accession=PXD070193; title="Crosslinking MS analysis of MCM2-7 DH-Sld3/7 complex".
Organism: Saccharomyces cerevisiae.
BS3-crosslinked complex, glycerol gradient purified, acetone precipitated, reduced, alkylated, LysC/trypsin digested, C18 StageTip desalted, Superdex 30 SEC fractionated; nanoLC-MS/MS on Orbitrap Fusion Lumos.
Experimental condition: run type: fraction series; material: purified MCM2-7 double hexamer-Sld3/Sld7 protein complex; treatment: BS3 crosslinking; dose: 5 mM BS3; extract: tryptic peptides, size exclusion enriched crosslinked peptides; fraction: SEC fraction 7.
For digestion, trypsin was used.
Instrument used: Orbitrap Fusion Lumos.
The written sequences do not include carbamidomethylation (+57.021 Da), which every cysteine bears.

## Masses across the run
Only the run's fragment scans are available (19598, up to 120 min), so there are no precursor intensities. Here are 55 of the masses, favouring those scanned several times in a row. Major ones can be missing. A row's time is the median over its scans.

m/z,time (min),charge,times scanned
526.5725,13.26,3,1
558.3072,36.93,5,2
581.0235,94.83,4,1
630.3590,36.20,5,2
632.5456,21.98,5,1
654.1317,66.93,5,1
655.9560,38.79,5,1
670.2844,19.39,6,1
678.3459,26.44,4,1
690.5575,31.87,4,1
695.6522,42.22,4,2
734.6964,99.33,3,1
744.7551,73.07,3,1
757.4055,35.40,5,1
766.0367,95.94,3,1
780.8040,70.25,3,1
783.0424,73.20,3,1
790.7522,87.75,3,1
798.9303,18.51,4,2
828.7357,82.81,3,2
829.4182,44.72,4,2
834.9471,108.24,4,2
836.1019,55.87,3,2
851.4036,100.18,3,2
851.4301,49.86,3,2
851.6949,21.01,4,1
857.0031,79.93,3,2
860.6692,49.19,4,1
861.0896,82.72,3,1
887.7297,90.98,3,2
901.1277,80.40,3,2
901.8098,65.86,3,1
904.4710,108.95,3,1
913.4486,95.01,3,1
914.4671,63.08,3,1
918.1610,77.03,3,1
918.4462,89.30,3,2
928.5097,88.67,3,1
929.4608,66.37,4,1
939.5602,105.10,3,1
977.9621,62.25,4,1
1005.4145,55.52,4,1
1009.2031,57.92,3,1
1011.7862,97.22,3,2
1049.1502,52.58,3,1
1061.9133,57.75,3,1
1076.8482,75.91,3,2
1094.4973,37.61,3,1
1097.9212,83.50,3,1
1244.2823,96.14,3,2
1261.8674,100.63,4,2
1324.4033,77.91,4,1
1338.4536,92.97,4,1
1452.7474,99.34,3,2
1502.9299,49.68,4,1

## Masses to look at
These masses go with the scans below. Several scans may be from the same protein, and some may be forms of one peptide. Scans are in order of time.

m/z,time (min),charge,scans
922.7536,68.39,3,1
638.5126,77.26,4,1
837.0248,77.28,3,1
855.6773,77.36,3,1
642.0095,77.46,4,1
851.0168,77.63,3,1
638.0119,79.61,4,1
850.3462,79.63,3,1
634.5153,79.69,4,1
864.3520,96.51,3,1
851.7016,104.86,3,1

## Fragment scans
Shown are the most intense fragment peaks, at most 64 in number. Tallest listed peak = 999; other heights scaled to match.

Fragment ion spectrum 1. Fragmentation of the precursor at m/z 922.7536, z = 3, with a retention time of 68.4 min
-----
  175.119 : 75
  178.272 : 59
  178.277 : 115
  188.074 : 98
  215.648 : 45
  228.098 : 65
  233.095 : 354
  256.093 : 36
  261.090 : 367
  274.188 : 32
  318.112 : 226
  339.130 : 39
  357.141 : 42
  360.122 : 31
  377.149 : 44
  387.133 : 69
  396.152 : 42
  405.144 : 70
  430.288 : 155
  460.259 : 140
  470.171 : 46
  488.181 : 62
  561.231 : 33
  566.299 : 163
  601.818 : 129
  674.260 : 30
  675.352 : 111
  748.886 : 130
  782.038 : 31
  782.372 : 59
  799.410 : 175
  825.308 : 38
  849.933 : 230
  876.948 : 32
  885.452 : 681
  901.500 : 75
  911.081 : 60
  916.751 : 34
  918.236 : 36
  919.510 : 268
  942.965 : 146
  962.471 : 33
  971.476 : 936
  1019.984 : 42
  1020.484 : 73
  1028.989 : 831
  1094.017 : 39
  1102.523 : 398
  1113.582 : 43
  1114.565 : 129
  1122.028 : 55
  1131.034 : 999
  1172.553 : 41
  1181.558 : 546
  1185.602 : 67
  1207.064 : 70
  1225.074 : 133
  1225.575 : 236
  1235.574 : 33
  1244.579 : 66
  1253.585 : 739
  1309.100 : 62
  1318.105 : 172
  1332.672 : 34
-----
Candidates:
  MEGSTGFDGDATTFFAPDAVFGDRVR 99%
From: DNA replication licensing factor MCM3 (MCM3, P24279)
Matched peaks: y1 (175.12), y2 (274.19), y3 (430.29), y3 2+ (215.65), y8 (919.51), y8 2+ (460.26), y10 2+ (566.30), y11 2+ (601.82), y12 2+ (675.35), y13 2+ (748.89), y14 2+ (799.41), y15 2+ (849.93), y16 2+ (885.45), y17 2+ (942.97), y18 2+ (971.48), y19 2+ (1028.99), y20 2+ (1102.52), y21 2+ (1131.03), y22 2+ (1181.56), y23 2+ (1225.07), y24 2+ (1253.59), y25 2+ (1318.11), b2 (261.09), b3 (318.11), b4 (405.14), b8 (825.31), y8-H2O (901.50), y10-H2O (1113.58), y10-NH3 (1114.57), y11-NH3 (1185.60), y12-NH3 (1332.67), y18-H2O 2+ (962.47), y19-H2O 2+ (1019.98), y19-NH3 2+ (1020.48), y20-NH3 2+ (1094.02), y21-H2O 2+ (1122.03), y22-H2O 2+ (1172.55), y24-H2O 2+ (1244.58), y25-H2O 2+ (1309.10), b4-H2O (387.13), b5-H2O (488.18), a2 (233.10), a4 (377.15), precursor-H2O 3+ (916.75), y23 2+ 13C (1225.58)

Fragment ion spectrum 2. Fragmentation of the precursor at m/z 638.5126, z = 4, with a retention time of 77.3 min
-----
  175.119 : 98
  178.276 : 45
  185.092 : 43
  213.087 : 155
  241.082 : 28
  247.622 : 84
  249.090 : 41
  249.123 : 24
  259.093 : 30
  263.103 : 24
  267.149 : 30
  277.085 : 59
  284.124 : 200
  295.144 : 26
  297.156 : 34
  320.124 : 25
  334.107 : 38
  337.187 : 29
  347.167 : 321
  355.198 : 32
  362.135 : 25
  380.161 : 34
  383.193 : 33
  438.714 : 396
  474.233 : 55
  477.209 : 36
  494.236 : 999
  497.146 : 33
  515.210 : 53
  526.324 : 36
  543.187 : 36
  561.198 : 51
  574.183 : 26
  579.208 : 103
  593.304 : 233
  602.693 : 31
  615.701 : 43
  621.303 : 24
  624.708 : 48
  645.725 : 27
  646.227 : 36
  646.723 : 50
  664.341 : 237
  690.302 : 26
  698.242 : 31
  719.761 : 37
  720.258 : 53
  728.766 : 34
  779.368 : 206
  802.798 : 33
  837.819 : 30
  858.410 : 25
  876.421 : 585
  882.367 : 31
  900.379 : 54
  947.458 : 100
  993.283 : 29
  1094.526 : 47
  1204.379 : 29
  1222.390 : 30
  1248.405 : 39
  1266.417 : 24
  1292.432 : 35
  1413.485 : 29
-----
Candidates:
  M(ox)EGSTGFDGDATTFFAPDAVFGDR with an aluminium ion in place of three protons (+23.958 Da); the site is not settled 90%
From: DNA replication licensing factor MCM3 (MCM3, P24279)
Matched peaks: y1 (175.12), y3 (347.17), y4 (494.24), y4 2+ (247.62), y5 (593.30), y5 2+ (297.16), y6 (664.34), y7 (779.37), y8 (876.42), y8 2+ (438.71), y9 (947.46), y9 2+ (474.23), y10 (1094.53), y11 2+ (621.30), b2 (277.09), b3 (334.11), b6 (579.21), y4-NH3 (477.21), y8-H2O (858.41), b2-CH4SO (213.09), b6-CH4SO (515.21), b6-H2O (561.20), b13-H2O (1292.43), a2 (249.09), internal-TF (249.12), internal-FD (263.10), internal-FF-CO (267.15), internal-APD (284.12), internal-FF (295.14), internal-GFD (320.12), internal-PDAV (383.19)

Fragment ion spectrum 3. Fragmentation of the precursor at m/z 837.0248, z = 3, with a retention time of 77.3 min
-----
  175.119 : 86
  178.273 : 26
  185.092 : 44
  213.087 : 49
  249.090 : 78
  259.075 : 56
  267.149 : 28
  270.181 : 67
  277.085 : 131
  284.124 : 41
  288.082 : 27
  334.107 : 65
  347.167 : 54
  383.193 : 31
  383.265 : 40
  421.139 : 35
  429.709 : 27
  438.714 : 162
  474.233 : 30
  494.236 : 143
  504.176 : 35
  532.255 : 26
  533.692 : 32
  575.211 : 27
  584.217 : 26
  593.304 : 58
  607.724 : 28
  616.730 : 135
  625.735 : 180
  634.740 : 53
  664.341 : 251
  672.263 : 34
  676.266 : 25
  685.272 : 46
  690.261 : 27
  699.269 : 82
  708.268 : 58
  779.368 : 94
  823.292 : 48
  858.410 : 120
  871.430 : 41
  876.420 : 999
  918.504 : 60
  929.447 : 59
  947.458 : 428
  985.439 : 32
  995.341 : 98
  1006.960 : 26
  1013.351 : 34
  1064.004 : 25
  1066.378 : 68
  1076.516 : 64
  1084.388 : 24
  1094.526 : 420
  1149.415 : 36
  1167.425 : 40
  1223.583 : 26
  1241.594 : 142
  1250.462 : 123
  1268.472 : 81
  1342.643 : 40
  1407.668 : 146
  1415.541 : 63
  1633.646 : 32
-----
Candidates: no reliable match

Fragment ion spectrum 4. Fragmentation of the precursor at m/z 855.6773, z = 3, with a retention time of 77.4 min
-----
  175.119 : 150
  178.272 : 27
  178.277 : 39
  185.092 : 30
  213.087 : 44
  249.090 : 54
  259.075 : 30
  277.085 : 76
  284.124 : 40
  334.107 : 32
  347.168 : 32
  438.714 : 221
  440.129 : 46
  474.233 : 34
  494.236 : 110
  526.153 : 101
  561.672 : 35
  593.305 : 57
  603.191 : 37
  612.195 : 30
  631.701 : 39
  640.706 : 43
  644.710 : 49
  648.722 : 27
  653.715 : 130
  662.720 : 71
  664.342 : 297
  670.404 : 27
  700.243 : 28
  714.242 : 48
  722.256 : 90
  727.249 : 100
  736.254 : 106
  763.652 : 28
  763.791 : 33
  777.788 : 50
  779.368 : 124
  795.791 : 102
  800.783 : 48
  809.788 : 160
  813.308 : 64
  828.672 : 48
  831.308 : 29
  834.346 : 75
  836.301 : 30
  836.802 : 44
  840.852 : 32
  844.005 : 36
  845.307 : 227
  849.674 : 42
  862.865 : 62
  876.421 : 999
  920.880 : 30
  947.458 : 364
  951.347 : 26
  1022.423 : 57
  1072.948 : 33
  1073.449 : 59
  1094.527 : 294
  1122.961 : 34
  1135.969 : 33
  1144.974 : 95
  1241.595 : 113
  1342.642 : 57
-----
Against scan 2, the neutral mass is about 13.99 Da heavier. The peaks in common include that scan's y5, y6, y7, y8, y8 2+, y9, y9 2+ and y10.
Candidates:
  M(ox)EGSTGFDGDATTFFAPDAVFGDR + a calcium ion in place of two protons (+37.947 Da) (site open) 90%
From: DNA replication licensing factor MCM3 (MCM3, P24279)
Matched peaks: y1 (175.12), y3 (347.17), y4 (494.24), y5 (593.31), y6 (664.34), y7 (779.37), y8 (876.42), y8 2+ (438.71), y9 (947.46), y9 2+ (474.23), y10 (1094.53), y11 (1241.60), y12 (1342.64), y16 2+ (862.87), y19 2+ (1022.42), y20 2+ (1072.95), y22 2+ (1144.97), y22 3+ (763.65), b2 (277.09), b3 (334.11), y22-H2O 2+ (1135.97), b2-CH4SO (213.09), b2-H2O (259.08), a2 (249.09), precursor-CH4SO 3+ (834.35), precursor-H2O 3+ (849.67), internal-APD (284.12), y20 2+ 13C (1073.45)

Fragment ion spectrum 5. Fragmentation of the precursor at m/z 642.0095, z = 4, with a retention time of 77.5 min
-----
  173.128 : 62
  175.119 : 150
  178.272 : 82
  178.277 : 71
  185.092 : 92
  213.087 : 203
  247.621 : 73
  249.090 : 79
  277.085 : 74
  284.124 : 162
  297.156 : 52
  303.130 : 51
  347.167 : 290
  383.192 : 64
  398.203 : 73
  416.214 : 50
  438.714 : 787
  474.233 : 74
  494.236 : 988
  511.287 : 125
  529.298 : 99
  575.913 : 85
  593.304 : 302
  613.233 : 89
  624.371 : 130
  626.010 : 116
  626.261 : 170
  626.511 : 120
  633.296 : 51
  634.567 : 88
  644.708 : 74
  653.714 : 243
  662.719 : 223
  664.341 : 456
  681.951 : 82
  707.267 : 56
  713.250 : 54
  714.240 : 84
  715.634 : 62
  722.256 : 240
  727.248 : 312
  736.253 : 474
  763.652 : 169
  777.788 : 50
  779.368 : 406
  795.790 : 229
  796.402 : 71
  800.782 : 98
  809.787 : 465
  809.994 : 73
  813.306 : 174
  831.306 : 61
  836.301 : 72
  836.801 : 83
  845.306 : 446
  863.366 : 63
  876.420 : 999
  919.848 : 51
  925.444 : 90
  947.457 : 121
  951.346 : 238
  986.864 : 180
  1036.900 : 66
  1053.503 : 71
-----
Candidates:
  M(ox)EGSTGFDGDATTFFAPDAVFGDR and a calcium ion in place of two protons (+37.947 Da), position not fixed by the fragments 40%
From: DNA replication licensing factor MCM3 (MCM3, P24279), if the peptide is right
Matched peaks: y1 (175.12), y3 (347.17), y4 (494.24), y4 2+ (247.62), y5 (593.30), y5 2+ (297.16), y6 (664.34), y7 (779.37), y8 (876.42), y8 2+ (438.71), y9 (947.46), y9 2+ (474.23), b2 (277.09), b2-CH4SO (213.09), a2 (249.09), precursor-CH4SO 4+ (626.01), internal-APD (284.12), internal-GSTG (303.13), internal-PDAV (383.19), precursor-CH4SO 4+ 13C (626.26), precursor-CH4SO 4+ 13C2 (626.51)

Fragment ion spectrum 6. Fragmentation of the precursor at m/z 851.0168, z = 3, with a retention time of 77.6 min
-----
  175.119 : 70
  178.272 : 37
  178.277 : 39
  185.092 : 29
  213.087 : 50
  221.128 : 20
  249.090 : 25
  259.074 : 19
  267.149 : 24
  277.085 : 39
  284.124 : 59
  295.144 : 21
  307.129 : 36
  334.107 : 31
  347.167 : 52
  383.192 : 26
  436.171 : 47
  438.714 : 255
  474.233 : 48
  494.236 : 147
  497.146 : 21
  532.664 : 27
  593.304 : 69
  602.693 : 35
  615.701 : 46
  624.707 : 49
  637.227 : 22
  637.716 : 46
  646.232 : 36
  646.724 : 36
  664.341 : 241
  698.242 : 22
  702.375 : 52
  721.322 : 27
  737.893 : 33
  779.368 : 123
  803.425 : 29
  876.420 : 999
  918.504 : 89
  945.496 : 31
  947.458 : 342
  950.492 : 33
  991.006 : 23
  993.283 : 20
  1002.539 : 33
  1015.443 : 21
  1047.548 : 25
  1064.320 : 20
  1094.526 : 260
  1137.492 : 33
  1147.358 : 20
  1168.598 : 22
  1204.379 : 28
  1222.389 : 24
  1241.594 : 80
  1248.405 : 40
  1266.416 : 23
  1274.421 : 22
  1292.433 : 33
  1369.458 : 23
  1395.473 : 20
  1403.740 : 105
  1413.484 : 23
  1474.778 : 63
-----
The same neutral mass as scan 2, at another charge and at about the same time. A modification may sit on another residue here, which would move the fragments between the two sites. Recurring here: scan 2's y5, y6, y7, y8, y8 2+, y9, y9 2+ and y10.
Candidates:
  M(ox)EGSTGFDGDATTFFAPDAVFGDR + an aluminium ion in place of three protons (+23.958 Da) (site open) 90%
From: DNA replication licensing factor MCM3 (MCM3, P24279)
Matched peaks: y1 (175.12), y3 (347.17), y4 (494.24), y5 (593.30), y6 (664.34), y7 (779.37), y8 (876.42), y8 2+ (438.71), y9 (947.46), y9 2+ (474.23), y10 (1094.53), y11 (1241.59), b2 (277.09), b3 (334.11), b2-CH4SO (213.09), b2-H2O (259.07), b13-H2O (1292.43), a2 (249.09), internal-FF-CO (267.15), internal-APD (284.12), internal-FF (295.14), internal-PDAV (383.19)

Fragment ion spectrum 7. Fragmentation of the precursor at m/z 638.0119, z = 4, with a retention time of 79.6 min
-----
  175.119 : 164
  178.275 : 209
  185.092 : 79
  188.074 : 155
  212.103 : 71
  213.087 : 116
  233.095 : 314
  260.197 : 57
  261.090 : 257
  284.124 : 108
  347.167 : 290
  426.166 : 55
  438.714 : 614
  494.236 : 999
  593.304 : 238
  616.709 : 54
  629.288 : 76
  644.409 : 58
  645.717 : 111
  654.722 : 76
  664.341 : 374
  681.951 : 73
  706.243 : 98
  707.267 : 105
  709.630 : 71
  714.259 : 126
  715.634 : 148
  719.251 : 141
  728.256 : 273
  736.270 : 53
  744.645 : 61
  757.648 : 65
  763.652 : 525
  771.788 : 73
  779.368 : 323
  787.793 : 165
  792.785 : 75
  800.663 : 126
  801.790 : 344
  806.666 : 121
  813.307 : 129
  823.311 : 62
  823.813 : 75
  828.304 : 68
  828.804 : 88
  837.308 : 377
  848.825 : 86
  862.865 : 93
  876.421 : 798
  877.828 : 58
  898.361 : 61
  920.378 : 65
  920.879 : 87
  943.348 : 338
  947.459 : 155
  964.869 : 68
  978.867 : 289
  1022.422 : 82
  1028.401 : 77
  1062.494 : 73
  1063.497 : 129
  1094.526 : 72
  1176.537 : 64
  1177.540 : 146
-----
Relative to scan 4, the neutral mass is about 15.99 Da lighter. The peaks in common include scan 4's y6, y7, y8, y8 2+, y9, y10, y16 2+ and y19 2+. Shifted by that mass: that scan's b2 to 261.09.
Candidates:
  MEGSTGFDGDATTFFAPDAVFGDR + a calcium ion in place of two protons (+37.947 Da) (site open) 90%
From: DNA replication licensing factor MCM3 (MCM3, P24279)
Matched peaks: y1 (175.12), y3 (347.17), y4 (494.24), y5 (593.30), y6 (664.34), y7 (779.37), y8 (876.42), y8 2+ (438.71), y9 (947.46), y10 (1094.53), y16 2+ (862.87), y17 2+ (920.38), y19 2+ (1022.42), b2 (261.09), a2 (233.10), internal-PD-CO (185.09), internal-PD (213.09), internal-APD (284.12), y17 2+ 13C (920.88)

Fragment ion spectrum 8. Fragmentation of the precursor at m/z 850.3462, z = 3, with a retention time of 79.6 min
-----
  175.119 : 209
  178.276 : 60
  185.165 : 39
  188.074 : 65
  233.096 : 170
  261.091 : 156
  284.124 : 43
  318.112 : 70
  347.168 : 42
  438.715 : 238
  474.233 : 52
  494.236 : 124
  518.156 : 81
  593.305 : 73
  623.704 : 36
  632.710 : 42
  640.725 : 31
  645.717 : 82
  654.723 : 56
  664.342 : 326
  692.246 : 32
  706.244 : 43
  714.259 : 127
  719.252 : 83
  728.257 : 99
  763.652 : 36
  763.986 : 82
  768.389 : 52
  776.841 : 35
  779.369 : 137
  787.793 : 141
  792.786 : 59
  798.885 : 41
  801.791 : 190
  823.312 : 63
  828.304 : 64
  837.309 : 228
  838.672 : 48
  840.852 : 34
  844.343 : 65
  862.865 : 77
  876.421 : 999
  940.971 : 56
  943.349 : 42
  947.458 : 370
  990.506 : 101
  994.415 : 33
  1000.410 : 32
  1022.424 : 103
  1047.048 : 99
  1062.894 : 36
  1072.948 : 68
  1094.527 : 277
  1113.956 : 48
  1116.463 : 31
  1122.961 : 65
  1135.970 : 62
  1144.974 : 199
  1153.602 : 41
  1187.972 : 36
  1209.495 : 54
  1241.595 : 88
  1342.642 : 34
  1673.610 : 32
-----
The same neutral mass as scan 7, in a different charge state and at about the same time. The peaks in common include that scan's y6, y7, y8, y8 2+, y9, y10, y16 2+ and y19 2+.
Candidates:
  MEGSTGFDGDATTFFAPDAVFGDR, carrying a calcium ion in place of two protons (+37.947 Da) at an undetermined site 90%
From: DNA replication licensing factor MCM3 (MCM3, P24279)
Matched peaks: y1 (175.12), y3 (347.17), y4 (494.24), y5 (593.31), y6 (664.34), y7 (779.37), y8 (876.42), y8 2+ (438.72), y9 (947.46), y9 2+ (474.23), y10 (1094.53), y11 (1241.60), y12 (1342.64), y16 2+ (862.87), y19 2+ (1022.42), y20 2+ (1072.95), y21 2+ (1116.46), y22 2+ (1144.97), y22 3+ (763.65), y23 2+ (1209.50), b2 (261.09), b3 (318.11), b16 (1673.61), y22-H2O 2+ (1135.97), a2 (233.10), precursor-H2O 3+ (844.34), internal-APD (284.12), y22 3+ 13C (763.99)

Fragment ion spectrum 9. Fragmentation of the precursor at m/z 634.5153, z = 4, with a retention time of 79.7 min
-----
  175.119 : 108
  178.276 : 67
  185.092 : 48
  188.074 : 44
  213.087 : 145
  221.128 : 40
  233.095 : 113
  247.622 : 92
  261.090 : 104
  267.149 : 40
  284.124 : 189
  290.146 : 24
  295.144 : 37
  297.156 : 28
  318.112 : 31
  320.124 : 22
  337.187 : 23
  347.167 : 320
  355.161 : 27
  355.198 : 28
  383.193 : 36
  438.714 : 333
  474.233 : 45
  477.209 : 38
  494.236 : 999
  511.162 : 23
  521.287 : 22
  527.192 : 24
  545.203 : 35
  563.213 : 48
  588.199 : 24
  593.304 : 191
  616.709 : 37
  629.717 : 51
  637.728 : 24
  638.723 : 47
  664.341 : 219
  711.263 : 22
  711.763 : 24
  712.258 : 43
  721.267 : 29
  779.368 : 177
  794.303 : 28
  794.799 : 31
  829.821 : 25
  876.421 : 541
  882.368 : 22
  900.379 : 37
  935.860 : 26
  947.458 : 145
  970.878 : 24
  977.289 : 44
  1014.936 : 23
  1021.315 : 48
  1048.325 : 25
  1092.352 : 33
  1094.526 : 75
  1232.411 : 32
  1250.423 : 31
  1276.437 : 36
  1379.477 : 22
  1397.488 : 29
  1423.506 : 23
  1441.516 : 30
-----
Relative to scan 2, the neutral mass is about 15.99 Da lighter. Recurring here: scan 2's y5 2+, y6, y7, y8, y8 2+, y9, y9 2+ and y10. Moved by the same mass: that scan's b2 to 261.09, b3 to 318.11, b6 to 563.21.
Candidates:
  MEGSTGFDGDATTFFAPDAVFGDR with an aluminium ion in place of three protons (+23.958 Da) (unlocalised) 90%
From: DNA replication licensing factor MCM3 (MCM3, P24279)
Matched peaks: y1 (175.12), y2 (290.15), y3 (347.17), y4 (494.24), y4 2+ (247.62), y5 (593.30), y5 2+ (297.16), y6 (664.34), y7 (779.37), y8 (876.42), y8 2+ (438.71), y9 (947.46), y9 2+ (474.23), y10 (1094.53), b2 (261.09), b3 (318.11), b6 (563.21), b10 (1021.32), b11 (1092.35), b14 (1441.52), y4-NH3 (477.21), b6-H2O (545.20), b13-H2O (1276.44), b14-H2O (1423.51), a2 (233.10), internal-PD-CO (185.09), internal-PD (213.09), internal-FF-CO (267.15), internal-APD (284.12), internal-FF (295.14), internal-FGD (320.12), internal-APDA (355.16), internal-PDAV (383.19)

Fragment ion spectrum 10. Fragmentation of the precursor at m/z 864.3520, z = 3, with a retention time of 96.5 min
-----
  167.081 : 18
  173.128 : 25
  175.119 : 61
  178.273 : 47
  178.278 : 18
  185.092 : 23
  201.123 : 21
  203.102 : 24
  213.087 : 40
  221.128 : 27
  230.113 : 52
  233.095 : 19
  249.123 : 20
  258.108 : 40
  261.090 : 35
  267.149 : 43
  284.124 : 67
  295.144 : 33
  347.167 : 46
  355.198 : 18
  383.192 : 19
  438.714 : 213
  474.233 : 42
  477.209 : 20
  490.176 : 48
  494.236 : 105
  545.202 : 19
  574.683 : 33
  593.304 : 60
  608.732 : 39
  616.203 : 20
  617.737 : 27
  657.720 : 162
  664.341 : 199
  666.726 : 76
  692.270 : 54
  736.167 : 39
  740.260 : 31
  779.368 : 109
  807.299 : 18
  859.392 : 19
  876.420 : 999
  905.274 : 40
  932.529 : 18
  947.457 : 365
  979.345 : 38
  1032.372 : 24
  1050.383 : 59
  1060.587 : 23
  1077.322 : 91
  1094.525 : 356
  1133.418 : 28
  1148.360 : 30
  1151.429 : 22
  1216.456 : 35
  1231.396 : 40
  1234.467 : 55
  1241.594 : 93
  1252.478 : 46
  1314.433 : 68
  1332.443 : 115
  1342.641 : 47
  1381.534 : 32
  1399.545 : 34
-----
Against scan 7, this peptide measures about 42.02 Da heavier. Shared peaks include that scan's y4, y5, y6, y7, y8, y8 2+, y9 and y10.
Candidates:
  MEGS(ph)TGFDGDATTFFAPDAVFGDR 80%
  MEGST(ph)GFDGDATTFFAPDAVFGDR 20%
Localization is not certain.
From: DNA replication licensing factor MCM3 (MCM3, P24279)
Matched peaks (first sequence): y1 (175.12), y3 (347.17), y4 (494.24), y5 (593.30), y6 (664.34), y7 (779.37), y8 (876.42), y8 2+ (438.71), y9 (947.46), y9 2+ (474.23), y10 (1094.53), y11 (1241.59), y12 (1342.64), b2 (261.09), b8 (905.27), b10 (1077.32), b11 (1148.36), y4-NH3 (477.21), y8-NH3 (859.39), b6-H3PO4 (545.20), b7-H3PO4 (692.27), b8-H3PO4 (807.30), b10-H3PO4 (979.35), b11-H3PO4 (1050.38), b12-H3PO4 (1151.43), b12-H2O (1231.40), b13-H3PO4 (1252.48), b13-H2O (1332.44), b14-H3PO4 (1399.55), a2 (233.10), internal-PD-CO (185.09), internal-TT (203.10), internal-PD (213.09), internal-TF-CO (221.13), internal-TF (249.12), internal-FF-CO (267.15), internal-APD (284.12), internal-FF (295.14), internal-PDAV (383.19)

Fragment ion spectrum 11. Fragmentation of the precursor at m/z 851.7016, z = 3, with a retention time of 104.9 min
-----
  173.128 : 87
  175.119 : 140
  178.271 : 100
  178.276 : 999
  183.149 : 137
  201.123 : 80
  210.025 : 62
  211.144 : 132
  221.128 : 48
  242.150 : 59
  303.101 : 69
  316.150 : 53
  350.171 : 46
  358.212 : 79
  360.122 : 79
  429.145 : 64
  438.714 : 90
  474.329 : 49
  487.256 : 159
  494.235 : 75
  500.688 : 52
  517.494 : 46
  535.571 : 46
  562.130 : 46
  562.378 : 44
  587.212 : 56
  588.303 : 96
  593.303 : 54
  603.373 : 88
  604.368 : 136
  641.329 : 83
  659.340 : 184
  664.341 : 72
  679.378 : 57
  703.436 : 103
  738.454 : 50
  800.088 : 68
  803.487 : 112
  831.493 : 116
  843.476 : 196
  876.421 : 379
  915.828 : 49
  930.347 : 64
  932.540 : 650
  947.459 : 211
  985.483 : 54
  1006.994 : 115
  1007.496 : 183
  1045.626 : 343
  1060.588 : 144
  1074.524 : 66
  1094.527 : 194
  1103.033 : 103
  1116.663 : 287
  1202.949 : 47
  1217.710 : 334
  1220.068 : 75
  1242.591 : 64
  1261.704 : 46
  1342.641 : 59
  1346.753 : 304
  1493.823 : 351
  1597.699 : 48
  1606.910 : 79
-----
Compared with scan 7, this peptide measures about 4.06 Da heavier. Shared peaks include scan 7's y1, y4, y5, y6, y8, y8 2+, y9 and y10.
Candidates:
  (ac)-MEGSTGFDGDATTFFAPDAVFGDR 90%
From: DNA replication licensing factor MCM3 (MCM3, P24279)
Matched peaks: y1 (175.12), y4 (494.24), y5 (593.30), y6 (664.34), y8 (876.42), y8 2+ (438.71), y9 (947.46), y10 (1094.53), y12 (1342.64), b2 (303.10), b3 (360.12), b4-H2O (429.15), b6-H2O (587.21)

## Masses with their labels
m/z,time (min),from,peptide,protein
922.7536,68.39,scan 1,MEGSTGFDGDATTFFAPDAVFGDRVR,MCM3
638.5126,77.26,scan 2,"M(ox)EGSTGFDGDATTFFAPDAVFGDR, carrying an aluminium ion in place of three protons (+23.958 Da) at an undetermined site",MCM3
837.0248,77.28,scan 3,unknown,-
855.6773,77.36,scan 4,M(ox)EGSTGFDGDATTFFAPDAVFGDR with a calcium ion in place of two protons (+37.947 Da) (unlocalised),MCM3
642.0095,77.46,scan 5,M(ox)EGSTGFDGDATTFFAPDAVFGDR with a calcium ion in place of two protons (+37.947 Da); the site is not settled (only a guess),"MCM3, if the peptide is right"
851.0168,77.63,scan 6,"M(ox)EGSTGFDGDATTFFAPDAVFGDR plus an aluminium ion in place of three protons (+23.958 Da), site not determined",MCM3
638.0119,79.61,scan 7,MEGSTGFDGDATTFFAPDAVFGDR with a calcium ion in place of two protons (+37.947 Da); the site is not settled,MCM3
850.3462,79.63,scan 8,MEGSTGFDGDATTFFAPDAVFGDR with a calcium ion in place of two protons (+37.947 Da) (unlocalised),MCM3
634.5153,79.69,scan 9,MEGSTGFDGDATTFFAPDAVFGDR with an aluminium ion in place of three protons (+23.958 Da) (unlocalised),MCM3
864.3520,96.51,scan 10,MEGS(ph)TGFDGDATTFFAPDAVFGDR (site uncertain),MCM3
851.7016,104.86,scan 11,(ac)-MEGSTGFDGDATTFFAPDAVFGDR,MCM3

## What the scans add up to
- Scans 1, 2, 4, 6, 7, 8, 9, 10 and 11: 2 peptides of DNA replication licensing factor MCM3 (MCM3, P24279). These scans cover residues 1-26 of its 971 residues. Scan 5 may belong here too.